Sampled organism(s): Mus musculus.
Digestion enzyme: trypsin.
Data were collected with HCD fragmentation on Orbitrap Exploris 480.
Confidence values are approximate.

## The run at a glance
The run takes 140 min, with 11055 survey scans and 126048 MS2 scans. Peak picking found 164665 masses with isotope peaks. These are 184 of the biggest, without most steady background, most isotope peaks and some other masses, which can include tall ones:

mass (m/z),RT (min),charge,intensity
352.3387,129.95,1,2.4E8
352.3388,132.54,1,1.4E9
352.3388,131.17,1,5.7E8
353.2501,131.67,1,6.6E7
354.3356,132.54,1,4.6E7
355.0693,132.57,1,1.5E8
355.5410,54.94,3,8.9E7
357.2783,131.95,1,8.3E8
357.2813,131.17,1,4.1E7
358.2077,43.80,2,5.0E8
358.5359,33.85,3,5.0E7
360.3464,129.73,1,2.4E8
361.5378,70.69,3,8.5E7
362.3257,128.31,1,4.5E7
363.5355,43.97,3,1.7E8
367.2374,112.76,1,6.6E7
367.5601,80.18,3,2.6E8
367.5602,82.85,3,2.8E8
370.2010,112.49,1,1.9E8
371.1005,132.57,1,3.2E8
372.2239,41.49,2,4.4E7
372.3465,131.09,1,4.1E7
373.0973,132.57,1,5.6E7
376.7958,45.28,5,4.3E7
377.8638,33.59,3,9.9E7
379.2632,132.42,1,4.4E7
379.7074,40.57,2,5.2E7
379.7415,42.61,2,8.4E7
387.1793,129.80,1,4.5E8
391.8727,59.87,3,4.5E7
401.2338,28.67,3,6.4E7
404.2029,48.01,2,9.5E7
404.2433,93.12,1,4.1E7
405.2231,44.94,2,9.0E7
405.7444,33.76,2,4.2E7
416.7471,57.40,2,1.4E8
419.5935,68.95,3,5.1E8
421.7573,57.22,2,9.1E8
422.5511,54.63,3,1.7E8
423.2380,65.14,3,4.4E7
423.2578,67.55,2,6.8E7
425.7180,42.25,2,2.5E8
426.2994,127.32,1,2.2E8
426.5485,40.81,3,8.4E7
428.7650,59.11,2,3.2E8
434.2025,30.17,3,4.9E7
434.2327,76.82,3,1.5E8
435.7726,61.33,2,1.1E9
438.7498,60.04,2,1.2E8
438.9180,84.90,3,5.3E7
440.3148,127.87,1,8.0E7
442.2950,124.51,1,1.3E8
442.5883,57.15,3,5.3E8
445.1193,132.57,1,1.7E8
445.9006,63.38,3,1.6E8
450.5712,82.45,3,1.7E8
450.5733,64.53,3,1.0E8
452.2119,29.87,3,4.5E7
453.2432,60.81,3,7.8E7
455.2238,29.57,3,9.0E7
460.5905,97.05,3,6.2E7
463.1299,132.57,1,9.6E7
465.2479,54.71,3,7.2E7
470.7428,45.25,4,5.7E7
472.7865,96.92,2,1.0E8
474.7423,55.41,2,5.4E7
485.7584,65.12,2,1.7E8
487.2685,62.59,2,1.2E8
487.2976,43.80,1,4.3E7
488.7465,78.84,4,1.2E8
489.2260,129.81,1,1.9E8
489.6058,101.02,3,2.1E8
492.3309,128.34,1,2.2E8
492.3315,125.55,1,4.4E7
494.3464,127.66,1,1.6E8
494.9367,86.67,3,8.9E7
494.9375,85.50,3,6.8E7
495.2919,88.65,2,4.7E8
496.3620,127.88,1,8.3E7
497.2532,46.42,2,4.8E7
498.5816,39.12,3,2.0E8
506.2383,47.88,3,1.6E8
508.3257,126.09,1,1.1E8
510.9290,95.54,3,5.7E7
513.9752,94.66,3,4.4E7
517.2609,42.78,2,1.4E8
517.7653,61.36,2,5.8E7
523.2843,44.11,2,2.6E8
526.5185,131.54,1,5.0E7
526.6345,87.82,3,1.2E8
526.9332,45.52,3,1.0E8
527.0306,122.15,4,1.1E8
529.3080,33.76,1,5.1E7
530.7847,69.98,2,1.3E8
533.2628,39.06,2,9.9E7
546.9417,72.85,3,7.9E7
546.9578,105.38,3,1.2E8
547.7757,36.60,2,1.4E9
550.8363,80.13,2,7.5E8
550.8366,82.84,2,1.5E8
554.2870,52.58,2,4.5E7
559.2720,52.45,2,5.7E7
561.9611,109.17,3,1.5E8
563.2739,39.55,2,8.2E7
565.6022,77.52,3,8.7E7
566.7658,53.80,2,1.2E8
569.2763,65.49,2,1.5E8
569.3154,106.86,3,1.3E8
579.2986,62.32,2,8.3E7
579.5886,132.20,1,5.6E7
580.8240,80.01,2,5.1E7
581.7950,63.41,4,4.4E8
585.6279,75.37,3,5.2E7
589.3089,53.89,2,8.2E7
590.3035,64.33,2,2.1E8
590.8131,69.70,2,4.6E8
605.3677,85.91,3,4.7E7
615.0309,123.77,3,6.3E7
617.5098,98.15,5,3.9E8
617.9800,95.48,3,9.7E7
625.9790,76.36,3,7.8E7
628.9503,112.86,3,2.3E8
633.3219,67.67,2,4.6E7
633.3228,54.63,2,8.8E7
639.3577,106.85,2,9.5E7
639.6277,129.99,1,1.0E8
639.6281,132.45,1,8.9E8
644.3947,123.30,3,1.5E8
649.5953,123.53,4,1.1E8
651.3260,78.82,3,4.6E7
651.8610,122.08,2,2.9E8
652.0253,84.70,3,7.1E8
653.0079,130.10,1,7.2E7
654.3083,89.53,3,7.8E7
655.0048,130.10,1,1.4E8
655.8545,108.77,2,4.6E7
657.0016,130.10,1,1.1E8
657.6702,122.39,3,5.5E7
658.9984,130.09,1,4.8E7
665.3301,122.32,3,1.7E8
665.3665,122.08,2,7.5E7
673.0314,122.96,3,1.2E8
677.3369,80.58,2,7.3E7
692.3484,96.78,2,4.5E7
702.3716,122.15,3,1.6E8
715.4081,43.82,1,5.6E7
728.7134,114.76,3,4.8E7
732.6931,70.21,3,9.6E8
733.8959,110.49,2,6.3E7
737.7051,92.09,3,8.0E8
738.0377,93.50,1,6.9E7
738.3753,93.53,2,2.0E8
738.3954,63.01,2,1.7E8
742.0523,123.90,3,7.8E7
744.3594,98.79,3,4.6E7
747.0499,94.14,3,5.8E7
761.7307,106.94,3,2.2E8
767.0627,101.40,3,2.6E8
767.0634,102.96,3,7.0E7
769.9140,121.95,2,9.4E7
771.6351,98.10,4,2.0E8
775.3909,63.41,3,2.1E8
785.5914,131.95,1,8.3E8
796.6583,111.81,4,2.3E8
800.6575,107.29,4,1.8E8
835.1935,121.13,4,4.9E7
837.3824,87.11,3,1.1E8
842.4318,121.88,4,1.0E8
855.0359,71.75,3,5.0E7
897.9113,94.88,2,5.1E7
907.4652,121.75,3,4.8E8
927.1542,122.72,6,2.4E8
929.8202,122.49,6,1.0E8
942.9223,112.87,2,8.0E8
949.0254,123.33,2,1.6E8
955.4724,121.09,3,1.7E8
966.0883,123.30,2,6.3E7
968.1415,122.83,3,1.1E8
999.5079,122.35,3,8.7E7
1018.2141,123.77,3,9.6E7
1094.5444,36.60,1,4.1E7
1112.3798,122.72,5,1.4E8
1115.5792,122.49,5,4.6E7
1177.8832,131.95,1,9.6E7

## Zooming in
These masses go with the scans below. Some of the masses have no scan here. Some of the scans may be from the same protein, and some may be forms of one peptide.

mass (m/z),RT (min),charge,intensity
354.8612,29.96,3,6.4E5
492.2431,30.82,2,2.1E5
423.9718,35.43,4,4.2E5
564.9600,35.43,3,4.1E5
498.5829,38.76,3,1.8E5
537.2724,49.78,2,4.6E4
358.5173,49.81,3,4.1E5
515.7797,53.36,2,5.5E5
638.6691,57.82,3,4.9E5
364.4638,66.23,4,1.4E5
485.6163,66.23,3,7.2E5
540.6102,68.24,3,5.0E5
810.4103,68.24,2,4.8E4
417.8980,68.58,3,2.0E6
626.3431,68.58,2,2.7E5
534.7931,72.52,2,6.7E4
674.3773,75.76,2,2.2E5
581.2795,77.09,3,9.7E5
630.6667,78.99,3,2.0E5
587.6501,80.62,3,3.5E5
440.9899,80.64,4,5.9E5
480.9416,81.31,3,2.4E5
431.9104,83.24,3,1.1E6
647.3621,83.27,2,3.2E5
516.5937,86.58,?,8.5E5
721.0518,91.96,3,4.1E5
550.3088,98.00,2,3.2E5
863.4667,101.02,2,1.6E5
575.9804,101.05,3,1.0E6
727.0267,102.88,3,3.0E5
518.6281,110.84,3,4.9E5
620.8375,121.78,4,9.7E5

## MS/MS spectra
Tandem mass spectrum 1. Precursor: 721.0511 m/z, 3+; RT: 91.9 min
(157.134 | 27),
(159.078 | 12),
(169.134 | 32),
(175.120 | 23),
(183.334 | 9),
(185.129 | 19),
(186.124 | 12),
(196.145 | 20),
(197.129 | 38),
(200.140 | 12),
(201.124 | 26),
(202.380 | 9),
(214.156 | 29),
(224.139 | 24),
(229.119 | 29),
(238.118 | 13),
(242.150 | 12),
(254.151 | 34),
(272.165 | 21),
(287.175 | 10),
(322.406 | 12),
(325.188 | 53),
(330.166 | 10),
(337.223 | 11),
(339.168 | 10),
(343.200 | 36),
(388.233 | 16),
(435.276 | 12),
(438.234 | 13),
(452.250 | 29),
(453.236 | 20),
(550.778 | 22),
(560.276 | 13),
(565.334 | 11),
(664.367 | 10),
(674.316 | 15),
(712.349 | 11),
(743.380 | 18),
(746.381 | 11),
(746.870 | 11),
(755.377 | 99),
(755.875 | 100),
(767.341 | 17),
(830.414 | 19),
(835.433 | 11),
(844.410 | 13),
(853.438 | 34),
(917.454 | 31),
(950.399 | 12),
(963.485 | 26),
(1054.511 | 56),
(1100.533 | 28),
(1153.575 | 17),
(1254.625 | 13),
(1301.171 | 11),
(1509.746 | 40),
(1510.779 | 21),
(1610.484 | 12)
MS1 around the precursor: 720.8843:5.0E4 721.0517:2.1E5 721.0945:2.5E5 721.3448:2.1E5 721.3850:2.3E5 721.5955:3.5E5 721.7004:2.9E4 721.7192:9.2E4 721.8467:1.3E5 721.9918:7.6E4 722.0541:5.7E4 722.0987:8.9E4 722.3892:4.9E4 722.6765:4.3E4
Possible sequences:
#1 ALSAIPVPSATVHSSPSWTPR | very high
From: Interferon activated gene 207 (Ifi207, E9Q3L4)
Fragment assignments:
y14 2+ iso1	755.875
y14 2+	755.377
y9	1054.511
b4-H2O	325.188
y14	1509.746
internal PV	197.129
b4	343.200
b3-H2O	254.151
y16 2+	853.438
internal PV-CO	169.134
y8	917.454
internal PVPSA	452.250
a2	157.134
internal LS	201.124
y1	175.120
b3	272.165
b2	185.129
y7	830.414
y6	743.380
y10	1153.575
y11	1254.625
internal SA	159.078
y14-H2O 2+	746.381
y14-NH3 2+	746.870

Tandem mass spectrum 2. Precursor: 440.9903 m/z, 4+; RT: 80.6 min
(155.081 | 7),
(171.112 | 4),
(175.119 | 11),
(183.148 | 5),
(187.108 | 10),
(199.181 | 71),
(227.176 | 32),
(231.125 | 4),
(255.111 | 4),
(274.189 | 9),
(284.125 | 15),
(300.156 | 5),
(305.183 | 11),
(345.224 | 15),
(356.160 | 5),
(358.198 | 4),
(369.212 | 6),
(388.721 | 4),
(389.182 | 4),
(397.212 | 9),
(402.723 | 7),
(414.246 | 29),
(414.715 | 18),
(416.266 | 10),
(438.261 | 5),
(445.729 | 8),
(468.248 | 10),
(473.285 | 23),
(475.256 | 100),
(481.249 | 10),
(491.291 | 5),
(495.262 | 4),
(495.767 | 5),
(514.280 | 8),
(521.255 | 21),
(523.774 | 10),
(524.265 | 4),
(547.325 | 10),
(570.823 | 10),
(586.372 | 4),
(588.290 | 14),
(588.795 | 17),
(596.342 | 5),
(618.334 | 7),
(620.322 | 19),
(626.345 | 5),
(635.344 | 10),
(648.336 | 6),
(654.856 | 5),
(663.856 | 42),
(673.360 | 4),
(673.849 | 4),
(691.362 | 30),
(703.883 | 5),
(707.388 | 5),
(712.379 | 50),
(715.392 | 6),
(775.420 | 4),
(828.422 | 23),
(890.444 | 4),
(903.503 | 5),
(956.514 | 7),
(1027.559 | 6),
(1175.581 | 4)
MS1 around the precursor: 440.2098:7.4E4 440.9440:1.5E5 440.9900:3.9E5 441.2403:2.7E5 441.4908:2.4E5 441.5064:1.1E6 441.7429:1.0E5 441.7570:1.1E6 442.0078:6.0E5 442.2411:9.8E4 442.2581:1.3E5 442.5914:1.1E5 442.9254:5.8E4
Possible sequences:
#1 DVGPHRDLVGELGAAVR | very high
From: Tissue alpha-L-fucosidase (Fuca1, Q99LJ1)
Fragment assignments:
y5	473.285
b11 2+ iso1	588.795
y3	345.224
b11 2+	588.290
y1	175.119
b10 2+	523.774
a2	187.108
y4	416.266
y2	274.189
b8 2+	445.729
b9 2+ iso1	495.767
b7 2+	389.182
b9 2+	495.262
b13 2+	673.360
b8	890.444
b11	1175.581
y6	586.372
Further peaks fit a co-eluting peptide: LLLPGELAKHAVSEGTK (4+), giving b2 227.176, y3 305.183, y5 521.255, y6 620.322, y7 691.362, y8 828.422, y9 956.514, y10 1027.559

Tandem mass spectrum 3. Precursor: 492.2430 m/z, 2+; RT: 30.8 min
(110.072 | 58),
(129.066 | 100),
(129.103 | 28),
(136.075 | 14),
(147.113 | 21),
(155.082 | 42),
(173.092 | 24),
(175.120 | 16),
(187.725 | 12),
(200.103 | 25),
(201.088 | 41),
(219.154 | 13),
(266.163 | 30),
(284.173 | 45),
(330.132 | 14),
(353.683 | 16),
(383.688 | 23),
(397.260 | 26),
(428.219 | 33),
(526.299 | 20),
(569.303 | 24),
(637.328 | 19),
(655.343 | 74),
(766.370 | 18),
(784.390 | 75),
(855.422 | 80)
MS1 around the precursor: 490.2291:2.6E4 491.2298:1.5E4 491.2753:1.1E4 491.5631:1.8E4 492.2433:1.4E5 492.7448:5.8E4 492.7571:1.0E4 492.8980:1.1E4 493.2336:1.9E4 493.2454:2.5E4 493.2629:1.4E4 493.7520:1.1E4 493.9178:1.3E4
Possible sequences:
#1 GAAEEELHK | very high
From: Ribosome-binding protein 1 (Rrbp1, Q99PL5)
Fragment assignments:
b2	129.066
y7	855.422
y6	784.390
y5	655.343
Imm-H	110.072
y2	284.173
internal AE	201.088
y7 2+	428.219
y2-H2O	266.163
y1-H2O	129.103
y3	397.260
b3	200.103
internal AE-CO	173.092
y6-H2O 2+	383.688
y1	147.113
y4	526.299
y5-H2O	637.328
y6-H2O	766.370
internal AEE	330.132

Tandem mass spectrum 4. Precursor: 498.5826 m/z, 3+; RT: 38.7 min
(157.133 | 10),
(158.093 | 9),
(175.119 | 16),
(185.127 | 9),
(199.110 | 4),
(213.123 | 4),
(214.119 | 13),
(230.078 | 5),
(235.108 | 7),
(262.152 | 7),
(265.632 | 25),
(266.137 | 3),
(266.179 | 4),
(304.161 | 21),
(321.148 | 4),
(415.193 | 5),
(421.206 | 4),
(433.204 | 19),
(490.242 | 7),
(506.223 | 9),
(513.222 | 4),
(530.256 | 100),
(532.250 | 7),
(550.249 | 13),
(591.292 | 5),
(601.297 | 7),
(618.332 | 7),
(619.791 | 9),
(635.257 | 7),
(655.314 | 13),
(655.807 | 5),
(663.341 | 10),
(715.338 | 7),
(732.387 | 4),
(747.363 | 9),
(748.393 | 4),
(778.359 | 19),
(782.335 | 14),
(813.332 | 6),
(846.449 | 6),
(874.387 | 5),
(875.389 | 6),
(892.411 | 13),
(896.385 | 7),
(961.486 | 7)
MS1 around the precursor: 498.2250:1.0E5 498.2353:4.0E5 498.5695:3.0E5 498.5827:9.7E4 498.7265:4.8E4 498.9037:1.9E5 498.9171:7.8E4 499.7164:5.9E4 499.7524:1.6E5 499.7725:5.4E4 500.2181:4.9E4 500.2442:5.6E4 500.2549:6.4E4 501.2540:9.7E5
Possible sequences:
#1 LAAGGYDVEKNNSR | very high
From: Histone H1.5 (H1-5, P43276)
Fragment assignments:
y1	175.119
y12 2+	655.314
a2	157.133
b8	747.363
b2	185.127
y11 2+	619.791
y1-NH3	158.093
y5-NH3	601.297
y4	490.242
y5	618.332
y8	961.486
y2	262.152
y7	846.449
y10 2+	591.292

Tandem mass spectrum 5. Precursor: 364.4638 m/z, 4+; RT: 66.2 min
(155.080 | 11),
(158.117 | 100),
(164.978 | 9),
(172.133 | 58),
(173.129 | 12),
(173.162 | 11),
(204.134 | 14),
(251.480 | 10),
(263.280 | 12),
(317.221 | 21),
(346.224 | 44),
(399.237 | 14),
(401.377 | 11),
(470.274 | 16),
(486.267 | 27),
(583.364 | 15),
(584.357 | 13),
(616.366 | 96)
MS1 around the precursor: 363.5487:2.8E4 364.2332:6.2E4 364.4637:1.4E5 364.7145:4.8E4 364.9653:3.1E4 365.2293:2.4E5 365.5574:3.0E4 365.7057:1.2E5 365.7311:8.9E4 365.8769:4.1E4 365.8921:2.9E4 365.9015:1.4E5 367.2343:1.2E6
Possible sequences:
#1 RLESIATTLVSHK | high
From: Rabankyrin-5 (Ankfy1, Q810B6)
Fragment assignments:
b4	486.267
y4	470.274
y5	583.364
b3	399.237

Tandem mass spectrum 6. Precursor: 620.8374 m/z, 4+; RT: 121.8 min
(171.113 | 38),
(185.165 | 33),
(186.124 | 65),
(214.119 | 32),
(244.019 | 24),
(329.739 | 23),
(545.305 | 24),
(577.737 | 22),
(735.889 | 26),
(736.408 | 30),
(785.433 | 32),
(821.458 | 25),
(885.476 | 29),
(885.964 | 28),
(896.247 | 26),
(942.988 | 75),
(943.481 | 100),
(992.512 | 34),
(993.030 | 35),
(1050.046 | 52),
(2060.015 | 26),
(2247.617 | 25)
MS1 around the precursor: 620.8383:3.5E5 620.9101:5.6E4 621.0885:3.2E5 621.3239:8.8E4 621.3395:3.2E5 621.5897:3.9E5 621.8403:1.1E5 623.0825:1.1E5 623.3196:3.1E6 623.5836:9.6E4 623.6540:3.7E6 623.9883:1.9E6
Possible sequences:
#1 LGIVNVDEAVLHFKEWQLNQK | high
From: Phosphoinositide 3-kinase adapter protein 1 (Pik3ap1, Q9EQ32)
Fragment assignments:
y15 2+ iso1	943.481
y15 2+	942.988
b2	171.113
y16 2+	992.512
y12 2+	785.433
y14 2+	885.476
y11 2+	735.889

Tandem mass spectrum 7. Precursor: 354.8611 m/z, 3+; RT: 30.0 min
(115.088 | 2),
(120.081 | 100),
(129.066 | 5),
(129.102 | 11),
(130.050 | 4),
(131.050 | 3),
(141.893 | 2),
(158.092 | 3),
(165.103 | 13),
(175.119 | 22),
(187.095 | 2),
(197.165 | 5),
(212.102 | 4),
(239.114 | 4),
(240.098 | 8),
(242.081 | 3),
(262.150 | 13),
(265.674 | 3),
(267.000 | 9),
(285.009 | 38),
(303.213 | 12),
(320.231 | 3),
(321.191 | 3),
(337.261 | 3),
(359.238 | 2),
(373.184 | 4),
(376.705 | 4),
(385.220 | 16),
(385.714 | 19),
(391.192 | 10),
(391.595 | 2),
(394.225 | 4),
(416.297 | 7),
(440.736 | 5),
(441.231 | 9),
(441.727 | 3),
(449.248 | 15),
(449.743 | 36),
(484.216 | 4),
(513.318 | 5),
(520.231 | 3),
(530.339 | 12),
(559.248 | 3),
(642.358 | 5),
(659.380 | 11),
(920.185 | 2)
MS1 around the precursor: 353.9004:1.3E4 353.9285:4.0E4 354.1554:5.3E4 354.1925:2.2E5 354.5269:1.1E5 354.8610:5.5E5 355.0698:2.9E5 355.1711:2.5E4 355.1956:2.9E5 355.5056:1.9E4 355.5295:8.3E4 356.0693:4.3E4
Possible sequences:
#1 FQQENLKR | very high
From: Phosphoinositide 3-kinase adapter protein 1 (Pik3ap1, Q9EQ32)
Fragment assignments:
Imm-F	120.081
y7-NH3 2+	449.743
y1	175.119
y6-NH3 2+	385.714
y6-H2O 2+	385.220
y7-H2O 2+	449.248
y4	530.339
y2	303.213
y5	659.380
y3	416.297
y4-NH3	513.318
y5-NH3	642.358
y6 2+	394.225
y5-H2O 2+	321.191
y1-NH3	158.092
y4 2+	265.674

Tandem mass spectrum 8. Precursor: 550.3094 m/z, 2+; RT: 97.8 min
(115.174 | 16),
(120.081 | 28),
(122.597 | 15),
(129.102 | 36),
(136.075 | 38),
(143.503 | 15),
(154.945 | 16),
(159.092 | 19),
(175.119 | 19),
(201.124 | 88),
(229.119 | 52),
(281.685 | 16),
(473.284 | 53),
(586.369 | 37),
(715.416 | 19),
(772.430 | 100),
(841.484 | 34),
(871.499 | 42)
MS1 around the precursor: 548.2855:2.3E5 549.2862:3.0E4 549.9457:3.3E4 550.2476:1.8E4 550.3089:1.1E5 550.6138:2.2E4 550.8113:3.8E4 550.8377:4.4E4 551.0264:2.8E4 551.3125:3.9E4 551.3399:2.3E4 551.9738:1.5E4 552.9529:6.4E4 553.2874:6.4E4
Compared with scan 2, the neutral mass is about 661.33 Da lighter. Recurring here: scan 2's y1, y5 and y6. Moved by the same mass: scan 2's b8 to 229.119 (b2 here).
Possible sequences:
#1 DLVGELGAAVR | very high
From: Tissue alpha-L-fucosidase (Fuca1, Q99LJ1)
Fragment assignments:
y8	772.430
a2	201.124
y5	473.284
b2	229.119
y9	871.499
y6	586.369
y7	715.416
y1	175.119

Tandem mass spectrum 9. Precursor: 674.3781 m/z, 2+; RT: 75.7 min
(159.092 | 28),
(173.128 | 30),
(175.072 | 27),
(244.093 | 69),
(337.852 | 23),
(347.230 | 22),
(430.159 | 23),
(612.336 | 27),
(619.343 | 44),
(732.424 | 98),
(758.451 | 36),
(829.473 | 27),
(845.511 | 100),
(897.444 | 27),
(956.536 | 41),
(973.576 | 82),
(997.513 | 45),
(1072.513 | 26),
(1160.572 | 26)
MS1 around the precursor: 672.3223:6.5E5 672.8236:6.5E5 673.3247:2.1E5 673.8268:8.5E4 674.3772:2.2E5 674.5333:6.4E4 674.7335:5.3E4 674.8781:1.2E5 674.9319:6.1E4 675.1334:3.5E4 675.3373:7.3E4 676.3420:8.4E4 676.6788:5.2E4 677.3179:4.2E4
Possible sequences:
#1 SSSIQILNSATVK | very high
From: Interferon activated gene 207 (Ifi207, E9Q3L4)
Fragment assignments:
y8	845.511
y7	732.424
y9	973.576
b3-H2O	244.093
y6	619.343
y9-NH3	956.536
b2	175.072
y3	347.230

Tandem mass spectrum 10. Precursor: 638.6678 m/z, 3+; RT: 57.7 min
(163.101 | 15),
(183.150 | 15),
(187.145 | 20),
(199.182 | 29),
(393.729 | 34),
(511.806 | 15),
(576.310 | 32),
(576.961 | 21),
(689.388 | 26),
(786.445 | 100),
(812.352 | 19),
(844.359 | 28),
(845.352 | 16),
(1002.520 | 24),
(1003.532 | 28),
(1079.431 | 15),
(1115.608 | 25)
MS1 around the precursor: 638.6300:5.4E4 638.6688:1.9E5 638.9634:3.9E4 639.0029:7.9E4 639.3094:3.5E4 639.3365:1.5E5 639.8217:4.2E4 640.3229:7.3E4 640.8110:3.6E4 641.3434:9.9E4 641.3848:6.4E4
Possible sequences:
#1 LTQEQAQLSEPLGTDRK | high
From: Interferon activated gene 207 (Ifi207, E9Q3L4)
Fragment assignments:
y7	786.445
y7 2+	393.729
y5	576.310
y9 iso1	1003.532
y6	689.388
y10	1115.608
y9	1002.520
a2	187.145

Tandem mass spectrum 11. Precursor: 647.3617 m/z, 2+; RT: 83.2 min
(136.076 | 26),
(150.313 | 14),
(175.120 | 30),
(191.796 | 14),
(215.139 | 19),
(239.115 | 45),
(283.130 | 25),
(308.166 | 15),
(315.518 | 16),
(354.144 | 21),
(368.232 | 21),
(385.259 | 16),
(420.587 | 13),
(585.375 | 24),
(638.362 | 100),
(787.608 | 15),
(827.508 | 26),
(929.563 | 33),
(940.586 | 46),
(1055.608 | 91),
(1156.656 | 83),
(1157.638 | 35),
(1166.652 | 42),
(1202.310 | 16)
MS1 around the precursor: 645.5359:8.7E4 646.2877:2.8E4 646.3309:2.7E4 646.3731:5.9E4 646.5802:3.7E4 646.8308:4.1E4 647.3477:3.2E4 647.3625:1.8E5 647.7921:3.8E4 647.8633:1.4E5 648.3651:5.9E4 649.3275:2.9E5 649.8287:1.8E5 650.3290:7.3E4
Possible sequences:
#1 HTDLEITVPIR | very high
From: Phosphoinositide 3-kinase adapter protein 1 (Pik3ap1, Q9EQ32)
Fragment assignments:
prec-H2O 2+	638.362
y9	1055.608
y10	1156.656
y8	940.586
b2	239.115
y1	175.120
y7	827.508
y5	585.375
y3-NH3	368.232
b3	354.144
internal IT	215.139
y3	385.259

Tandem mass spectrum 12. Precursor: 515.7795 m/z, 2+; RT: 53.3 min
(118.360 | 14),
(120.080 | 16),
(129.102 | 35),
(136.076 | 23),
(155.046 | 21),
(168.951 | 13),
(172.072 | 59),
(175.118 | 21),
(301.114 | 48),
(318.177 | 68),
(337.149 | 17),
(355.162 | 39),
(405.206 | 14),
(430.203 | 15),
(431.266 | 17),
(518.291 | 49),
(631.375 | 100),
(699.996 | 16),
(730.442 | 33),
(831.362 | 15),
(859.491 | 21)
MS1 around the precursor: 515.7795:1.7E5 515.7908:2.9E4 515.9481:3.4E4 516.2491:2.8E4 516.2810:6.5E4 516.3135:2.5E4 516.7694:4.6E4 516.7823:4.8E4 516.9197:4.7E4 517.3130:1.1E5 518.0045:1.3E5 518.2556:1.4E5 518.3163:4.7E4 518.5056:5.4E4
Possible sequences:
#1 GNEVLSINGK | very high
From: Pro-interleukin-16 (Il16, O54824)
Fragment assignments:
y6	631.375
y3	318.177
b2	172.072
y5	518.291
b3	301.114
y1-H2O	129.102
y7	730.442
y8	859.491
b2-NH3	155.046
y4	431.266

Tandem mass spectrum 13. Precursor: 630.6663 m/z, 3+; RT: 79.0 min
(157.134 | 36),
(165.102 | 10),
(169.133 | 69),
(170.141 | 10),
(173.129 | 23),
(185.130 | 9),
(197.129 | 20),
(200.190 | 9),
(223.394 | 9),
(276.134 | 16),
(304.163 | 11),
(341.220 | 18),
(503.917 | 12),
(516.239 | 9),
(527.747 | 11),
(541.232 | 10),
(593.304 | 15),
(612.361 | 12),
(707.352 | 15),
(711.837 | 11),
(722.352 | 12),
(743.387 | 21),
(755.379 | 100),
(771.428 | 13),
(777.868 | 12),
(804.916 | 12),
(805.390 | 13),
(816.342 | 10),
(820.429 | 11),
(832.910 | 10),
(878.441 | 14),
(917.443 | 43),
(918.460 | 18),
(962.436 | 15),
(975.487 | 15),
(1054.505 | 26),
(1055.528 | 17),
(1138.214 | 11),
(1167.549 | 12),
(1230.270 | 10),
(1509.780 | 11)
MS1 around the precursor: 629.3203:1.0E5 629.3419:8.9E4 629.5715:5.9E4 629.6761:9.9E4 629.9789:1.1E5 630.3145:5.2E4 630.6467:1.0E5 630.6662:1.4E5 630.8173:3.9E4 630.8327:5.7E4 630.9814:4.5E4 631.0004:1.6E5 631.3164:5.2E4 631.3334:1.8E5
Compared with scan 1, this peptide measures about 271.15 Da lighter. Shared peaks include that scan's b2, y6, y8, y9 and y14 2+.
Possible sequences:
#1 AIPVPSATVHSSPSWTPR | high
From: Interferon activated gene 207 (Ifi207, E9Q3L4)
Fragment assignments:
y14 2+	755.379
y8	917.443
a2	157.134
y9	1054.505
y6	743.387
internal PSATVH	593.304
y15 2+	804.916
b2	185.130

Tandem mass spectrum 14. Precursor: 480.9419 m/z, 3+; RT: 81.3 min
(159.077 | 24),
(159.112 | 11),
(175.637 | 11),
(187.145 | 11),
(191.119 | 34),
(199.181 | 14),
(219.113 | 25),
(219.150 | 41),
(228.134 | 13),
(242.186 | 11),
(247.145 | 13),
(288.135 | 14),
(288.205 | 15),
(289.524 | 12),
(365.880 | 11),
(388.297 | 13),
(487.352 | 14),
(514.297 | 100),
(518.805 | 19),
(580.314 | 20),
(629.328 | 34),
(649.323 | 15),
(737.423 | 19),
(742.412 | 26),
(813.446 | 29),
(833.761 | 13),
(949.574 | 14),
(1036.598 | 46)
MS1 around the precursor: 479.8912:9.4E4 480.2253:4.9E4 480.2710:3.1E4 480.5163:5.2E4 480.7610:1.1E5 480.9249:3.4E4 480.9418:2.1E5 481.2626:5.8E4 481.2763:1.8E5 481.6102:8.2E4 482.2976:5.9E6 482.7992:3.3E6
Possible sequences:
#1 GTFVSGEYLVIKK | high
From: Interferon activated gene 207 (Ifi207, E9Q3L4)
Fragment assignments:
y9	1036.598
b2	159.077
y9 2+	518.805
b3-H2O	288.135
y8	949.574
y4	487.352
y3	388.297

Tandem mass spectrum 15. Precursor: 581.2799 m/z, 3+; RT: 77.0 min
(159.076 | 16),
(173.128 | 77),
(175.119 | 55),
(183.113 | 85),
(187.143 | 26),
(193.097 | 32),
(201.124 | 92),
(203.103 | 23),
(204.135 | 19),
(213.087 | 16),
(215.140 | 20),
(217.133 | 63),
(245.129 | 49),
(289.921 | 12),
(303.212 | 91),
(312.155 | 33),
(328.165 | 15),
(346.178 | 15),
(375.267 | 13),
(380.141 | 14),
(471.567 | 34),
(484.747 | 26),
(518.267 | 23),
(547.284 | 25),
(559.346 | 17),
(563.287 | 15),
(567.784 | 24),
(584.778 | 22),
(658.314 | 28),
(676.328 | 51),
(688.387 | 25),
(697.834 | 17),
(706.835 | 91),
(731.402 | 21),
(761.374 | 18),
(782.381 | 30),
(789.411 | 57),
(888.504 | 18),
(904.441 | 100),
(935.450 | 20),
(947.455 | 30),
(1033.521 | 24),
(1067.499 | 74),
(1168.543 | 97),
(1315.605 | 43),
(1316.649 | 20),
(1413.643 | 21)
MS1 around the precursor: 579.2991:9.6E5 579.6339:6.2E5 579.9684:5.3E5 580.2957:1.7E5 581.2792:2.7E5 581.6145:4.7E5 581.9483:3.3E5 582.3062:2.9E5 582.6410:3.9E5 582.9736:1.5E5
Possible sequences:
#1 VTEPFTYDLEEDKR | very high
From: Interferon activated gene 207 (Ifi207, E9Q3L4)
Fragment assignments:
y7	904.441
y9	1168.543
b2	201.124
y11 2+	706.835
y2	303.212
b2-H2O	183.113
a2	173.128
y8	1067.499
internal PF-CO	217.133
y6	789.411
y1	175.119
y5	676.328
internal PF	245.129
y10	1315.605
b3-H2O	312.155
y10 2+	658.314
y4	547.284
y9 2+	584.778
y11-H2O 2+	697.834
internal PFT	346.178
internal PFT-H2O	328.165
Further peaks fit a co-eluting peptide: VSHVSTGGGASLELLEGK (3+), giving y2 204.135, y5 559.346, y6 688.387, b9 782.381, y8 888.504

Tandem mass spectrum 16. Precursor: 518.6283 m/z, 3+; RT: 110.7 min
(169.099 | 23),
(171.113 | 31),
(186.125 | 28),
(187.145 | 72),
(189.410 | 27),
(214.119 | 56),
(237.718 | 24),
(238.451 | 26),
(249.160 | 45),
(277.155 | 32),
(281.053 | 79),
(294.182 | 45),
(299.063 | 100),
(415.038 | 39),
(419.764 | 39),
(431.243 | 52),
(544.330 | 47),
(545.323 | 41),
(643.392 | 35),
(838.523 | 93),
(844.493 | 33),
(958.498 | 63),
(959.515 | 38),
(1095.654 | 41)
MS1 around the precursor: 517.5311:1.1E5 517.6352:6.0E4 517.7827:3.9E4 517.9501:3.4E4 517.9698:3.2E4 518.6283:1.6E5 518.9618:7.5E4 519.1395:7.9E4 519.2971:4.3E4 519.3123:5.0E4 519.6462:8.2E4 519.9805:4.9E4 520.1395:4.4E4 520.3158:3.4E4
Possible sequences:
#1 LGIVNVDEAVLHFK | high
From: Phosphoinositide 3-kinase adapter protein 1 (Pik3ap1, Q9EQ32)
Fragment assignments:
y8	958.498
y3	431.243
y4	544.330
y2	294.182
y5	643.392
y2-NH3	277.155
b2	171.113

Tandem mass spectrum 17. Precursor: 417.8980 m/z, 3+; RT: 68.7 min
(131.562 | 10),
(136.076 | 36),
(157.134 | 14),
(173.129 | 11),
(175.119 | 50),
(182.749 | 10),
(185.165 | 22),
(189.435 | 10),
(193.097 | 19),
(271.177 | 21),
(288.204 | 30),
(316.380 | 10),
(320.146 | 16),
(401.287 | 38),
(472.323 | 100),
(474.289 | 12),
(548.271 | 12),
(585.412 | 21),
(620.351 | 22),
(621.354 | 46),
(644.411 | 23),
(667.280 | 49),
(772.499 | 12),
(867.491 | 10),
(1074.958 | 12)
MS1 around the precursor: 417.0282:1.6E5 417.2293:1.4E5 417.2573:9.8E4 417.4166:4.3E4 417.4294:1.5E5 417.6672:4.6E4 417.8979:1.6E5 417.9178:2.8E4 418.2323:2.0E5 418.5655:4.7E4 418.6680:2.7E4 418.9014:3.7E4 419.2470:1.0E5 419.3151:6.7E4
Possible sequences:
#1 GATHNDALAILR | high
From: Pro-interleukin-16 (Il16, O54824)
Fragment assignments:
y4	472.323
y1	175.119
b7	667.280
y3	401.287
y2	288.204
y5	585.412
y2-NH3	271.177

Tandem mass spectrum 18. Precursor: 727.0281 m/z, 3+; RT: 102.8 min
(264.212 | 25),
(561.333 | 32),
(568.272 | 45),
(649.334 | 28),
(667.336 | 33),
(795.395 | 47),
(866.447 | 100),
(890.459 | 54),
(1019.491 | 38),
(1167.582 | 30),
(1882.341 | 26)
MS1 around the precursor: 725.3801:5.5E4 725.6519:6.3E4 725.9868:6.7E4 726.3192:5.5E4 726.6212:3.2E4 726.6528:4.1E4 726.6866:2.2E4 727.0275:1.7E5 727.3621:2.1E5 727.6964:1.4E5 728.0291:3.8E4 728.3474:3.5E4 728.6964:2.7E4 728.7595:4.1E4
Possible sequences:
#1 THLSEVQAFFENQSEATLK | high
From: Leucyl-cystinyl aminopeptidase (Lnpep, Q8C129)
Fragment assignments:
b8	866.447
y8	890.459
b7	795.395
b5	568.272
y9	1019.491
b6	667.336
y5	561.333
b6-H2O	649.334

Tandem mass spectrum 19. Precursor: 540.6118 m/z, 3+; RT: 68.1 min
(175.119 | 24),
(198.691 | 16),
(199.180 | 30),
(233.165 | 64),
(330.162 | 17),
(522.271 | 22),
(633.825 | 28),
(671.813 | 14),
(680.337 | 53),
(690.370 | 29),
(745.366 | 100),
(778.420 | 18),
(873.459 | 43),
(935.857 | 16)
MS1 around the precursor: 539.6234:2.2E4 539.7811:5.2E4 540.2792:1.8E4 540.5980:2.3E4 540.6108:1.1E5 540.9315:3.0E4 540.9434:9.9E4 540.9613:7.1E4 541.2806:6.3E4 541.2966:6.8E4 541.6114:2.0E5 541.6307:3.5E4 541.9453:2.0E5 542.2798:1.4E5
Possible sequences:
#1 FLEGNSVKPASWER | high
From: Phosphoinositide 3-kinase adapter protein 1 (Pik3ap1, Q9EQ32)
Fragment assignments:
y6	745.366
a2	233.165
y12 2+	680.337
y7	873.459
y1	175.119

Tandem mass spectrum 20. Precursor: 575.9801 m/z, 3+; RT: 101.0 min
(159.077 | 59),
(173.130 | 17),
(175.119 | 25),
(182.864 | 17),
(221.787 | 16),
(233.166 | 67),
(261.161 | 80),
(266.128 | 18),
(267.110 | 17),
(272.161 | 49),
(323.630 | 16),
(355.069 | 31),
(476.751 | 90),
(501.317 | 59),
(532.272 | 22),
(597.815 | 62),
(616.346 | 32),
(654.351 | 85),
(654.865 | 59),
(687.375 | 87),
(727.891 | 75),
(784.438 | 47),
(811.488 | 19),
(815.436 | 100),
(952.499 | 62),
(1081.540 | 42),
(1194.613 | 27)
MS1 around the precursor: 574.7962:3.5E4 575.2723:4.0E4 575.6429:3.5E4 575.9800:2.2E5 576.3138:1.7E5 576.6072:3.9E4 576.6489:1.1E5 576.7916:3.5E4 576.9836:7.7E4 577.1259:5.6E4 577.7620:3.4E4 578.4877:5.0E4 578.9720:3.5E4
Possible sequences:
#1 SALFLLEHQADINVR | very high
From: Rabankyrin-5 (Ankfy1, Q810B6)
Fragment assignments:
y7	815.436
y8 2+	476.751
y6	687.375
y11 2+	654.351
internal LF	261.161
y12 2+	727.891
internal LF-CO	233.166
y10 2+	597.815
y8	952.499
y4	501.317
b2	159.077
b3	272.161
y13 2+	784.438
y9	1081.540
y5	616.346
y10	1194.613
y1	175.119
y9-H2O 2+	532.272
internal HQ	266.128
internal EH	267.110

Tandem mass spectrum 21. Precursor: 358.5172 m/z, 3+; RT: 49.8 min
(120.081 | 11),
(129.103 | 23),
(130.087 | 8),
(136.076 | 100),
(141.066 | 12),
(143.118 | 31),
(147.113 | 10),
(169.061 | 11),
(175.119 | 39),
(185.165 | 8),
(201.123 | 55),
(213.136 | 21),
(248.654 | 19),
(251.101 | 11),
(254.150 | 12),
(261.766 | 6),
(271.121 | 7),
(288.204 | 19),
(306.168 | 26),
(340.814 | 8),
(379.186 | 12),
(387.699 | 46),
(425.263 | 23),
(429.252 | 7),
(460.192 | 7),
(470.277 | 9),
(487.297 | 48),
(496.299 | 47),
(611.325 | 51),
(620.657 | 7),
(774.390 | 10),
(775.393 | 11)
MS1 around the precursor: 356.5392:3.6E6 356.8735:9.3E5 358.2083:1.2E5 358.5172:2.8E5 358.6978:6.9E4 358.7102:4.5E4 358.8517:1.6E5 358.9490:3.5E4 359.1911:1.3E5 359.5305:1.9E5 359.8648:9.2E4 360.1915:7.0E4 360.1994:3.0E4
Possible sequences:
#1 EGIYDAHIR | very high
From: H(+)/Cl(-) exchange transporter 5 (Clcn5, Q9WVD4)
Fragment assignments:
Imm-Y	136.076
y5	611.325
y4	496.299
y6 2+	387.699
y1	175.119
y5 2+	306.168
y3	425.263
y3 2+	213.136
y2	288.204
y4 2+	248.654
y6-NH3 2+	379.186
b2-H2O	169.061
y6	774.390

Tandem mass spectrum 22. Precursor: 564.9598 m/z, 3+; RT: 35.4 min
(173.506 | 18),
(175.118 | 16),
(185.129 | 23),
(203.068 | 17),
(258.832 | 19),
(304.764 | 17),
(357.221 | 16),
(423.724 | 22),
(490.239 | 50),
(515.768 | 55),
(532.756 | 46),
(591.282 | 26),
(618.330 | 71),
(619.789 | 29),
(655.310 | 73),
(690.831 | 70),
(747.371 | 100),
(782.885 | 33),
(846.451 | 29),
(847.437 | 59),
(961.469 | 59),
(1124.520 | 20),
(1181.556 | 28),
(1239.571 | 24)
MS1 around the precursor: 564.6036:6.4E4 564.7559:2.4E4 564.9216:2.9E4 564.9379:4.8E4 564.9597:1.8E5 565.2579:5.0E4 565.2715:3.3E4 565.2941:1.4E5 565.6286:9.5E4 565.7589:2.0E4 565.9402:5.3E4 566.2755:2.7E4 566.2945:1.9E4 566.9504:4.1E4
Compared with scan 4, the neutral mass is about 199.13 Da heavier. The peaks in common include scan 4's y1, y4, y5, y7, y8, y10 2+, y11 2+ and y12 2+.
Possible sequences:
#1 KALAAGGYDVEKNNSR | very high
From: Histone H1.5 (H1-5, P43276)
Fragment assignments:
y6	747.371
y12 2+	655.310
y5	618.330
y13 2+	690.831
y8	961.469
b9	847.437
y4	490.239
y15 2+	782.885
y11 2+	619.789
y7	846.451
y10	1181.556
y10 2+	591.282
internal AL	185.129
y7 2+	423.724
y9	1124.520
y1	175.118

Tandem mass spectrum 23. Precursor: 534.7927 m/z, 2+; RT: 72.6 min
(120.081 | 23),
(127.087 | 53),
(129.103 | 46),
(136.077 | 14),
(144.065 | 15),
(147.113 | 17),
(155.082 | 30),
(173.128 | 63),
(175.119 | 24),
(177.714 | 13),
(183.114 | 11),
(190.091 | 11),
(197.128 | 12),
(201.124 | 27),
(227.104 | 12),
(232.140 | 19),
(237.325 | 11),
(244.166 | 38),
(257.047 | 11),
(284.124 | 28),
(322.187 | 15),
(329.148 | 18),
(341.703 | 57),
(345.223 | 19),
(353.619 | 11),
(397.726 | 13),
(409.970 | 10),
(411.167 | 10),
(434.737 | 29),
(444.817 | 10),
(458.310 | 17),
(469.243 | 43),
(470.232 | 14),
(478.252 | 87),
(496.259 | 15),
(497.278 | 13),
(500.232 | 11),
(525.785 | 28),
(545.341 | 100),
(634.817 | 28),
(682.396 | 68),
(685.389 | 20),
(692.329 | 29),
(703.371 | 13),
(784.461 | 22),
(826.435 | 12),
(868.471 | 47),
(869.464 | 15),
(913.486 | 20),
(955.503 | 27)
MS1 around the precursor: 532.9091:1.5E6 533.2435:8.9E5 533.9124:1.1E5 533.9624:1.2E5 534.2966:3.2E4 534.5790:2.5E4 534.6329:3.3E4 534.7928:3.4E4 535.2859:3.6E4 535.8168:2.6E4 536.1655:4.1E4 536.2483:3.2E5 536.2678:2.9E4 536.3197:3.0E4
Possible sequences:
#1 LSGEHSIIGR | very high
From: Superoxide dismutase [Cu-Zn] (Sod1, P08228)
Fragment assignments:
y5	545.341
y9 2+	478.252
y6	682.396
a2	173.128
y6 2+	341.703
y8	868.471
y9-H2O 2+	469.243
y8 2+	434.737
prec-H2O 2+	525.785
y9	955.503
b2	201.124
y1	175.119
y2	232.140
y3	345.223
y4	458.310
b2-H2O	183.114

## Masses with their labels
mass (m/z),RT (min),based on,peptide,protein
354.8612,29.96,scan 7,FQQENLKR,Pik3ap1
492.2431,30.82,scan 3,GAAEEELHK,Rrbp1
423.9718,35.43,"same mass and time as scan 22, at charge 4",KALAAGGYDVEKNNSR,H1-5
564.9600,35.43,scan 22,KALAAGGYDVEKNNSR,H1-5
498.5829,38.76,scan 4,LAAGGYDVEKNNSR,H1-5
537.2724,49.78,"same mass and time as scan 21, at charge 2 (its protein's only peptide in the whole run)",EGIYDAHIR,Clcn5 (rests on one peptide)
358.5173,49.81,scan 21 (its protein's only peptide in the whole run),EGIYDAHIR,Clcn5 (rests on one peptide)
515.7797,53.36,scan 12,GNEVLSINGK,Il16
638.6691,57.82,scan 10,LTQEQAQLSEPLGTDRK,Ifi207
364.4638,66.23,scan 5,RLESIATTLVSHK,Ankfy1
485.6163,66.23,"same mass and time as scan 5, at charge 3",RLESIATTLVSHK,Ankfy1
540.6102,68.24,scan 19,FLEGNSVKPASWER,Pik3ap1
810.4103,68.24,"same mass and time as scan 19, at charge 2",FLEGNSVKPASWER,Pik3ap1
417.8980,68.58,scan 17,GATHNDALAILR,Il16
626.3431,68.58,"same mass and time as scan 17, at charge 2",GATHNDALAILR,Il16
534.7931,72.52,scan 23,LSGEHSIIGR,Sod1
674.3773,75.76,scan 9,SSSIQILNSATVK,Ifi207
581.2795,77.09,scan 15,VTEPFTYDLEEDKR,Ifi207
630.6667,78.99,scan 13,AIPVPSATVHSSPSWTPR,Ifi207
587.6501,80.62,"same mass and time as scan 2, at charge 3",DVGPHRDLVGELGAAVR,Fuca1
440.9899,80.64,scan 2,DVGPHRDLVGELGAAVR,Fuca1
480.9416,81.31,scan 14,GTFVSGEYLVIKK,Ifi207
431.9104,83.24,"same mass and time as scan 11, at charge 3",HTDLEITVPIR,Pik3ap1
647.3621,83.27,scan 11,HTDLEITVPIR,Pik3ap1
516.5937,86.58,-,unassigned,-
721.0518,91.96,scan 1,ALSAIPVPSATVHSSPSWTPR,Ifi207
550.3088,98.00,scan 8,DLVGELGAAVR,Fuca1
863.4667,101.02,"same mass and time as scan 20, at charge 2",SALFLLEHQADINVR,Ankfy1
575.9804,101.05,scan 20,SALFLLEHQADINVR,Ankfy1
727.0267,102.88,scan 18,THLSEVQAFFENQSEATLK,Lnpep
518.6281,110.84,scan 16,LGIVNVDEAVLHFK,Pik3ap1
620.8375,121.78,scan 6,LGIVNVDEAVLHFKEWQLNQK,Pik3ap1

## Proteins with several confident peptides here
- Scans 1, 9, 10, 13, 14 and 15: 6 peptides of Interferon activated gene 207 (Ifi207, E9Q3L4). These scans cover residues 178-194, 443-455, 753-773, 799-812 and 898-910 of its 978 residues.
- Scans 2 and 8: 2 peptides of Tissue alpha-L-fucosidase (Fuca1, Q99LJ1). These scans cover residues 143-159 of its 452 residues.
- Scans 4 and 22: 2 peptides of Histone H1.5 (H1-5, P43276). These scans cover residues 64-79 of its 223 residues.
- Scans 5 and 20: 2 peptides of Rabankyrin-5 (Ankfy1, Q810B6). These scans cover residues 267-279 and 637-651 of its 1169 residues.
- Scans 6, 7, 11, 16 and 19: 5 peptides of Phosphoinositide 3-kinase adapter protein 1 (Pik3ap1, Q9EQ32). These scans cover residues 489-502, 617-637, 645-652 and 670-680 of its 811 residues.
- Scans 12 and 17: 2 peptides of Pro-interleukin-16 (Il16, O54824). These scans cover residues 1152-1161 and 1165-1176 of its 1322 residues.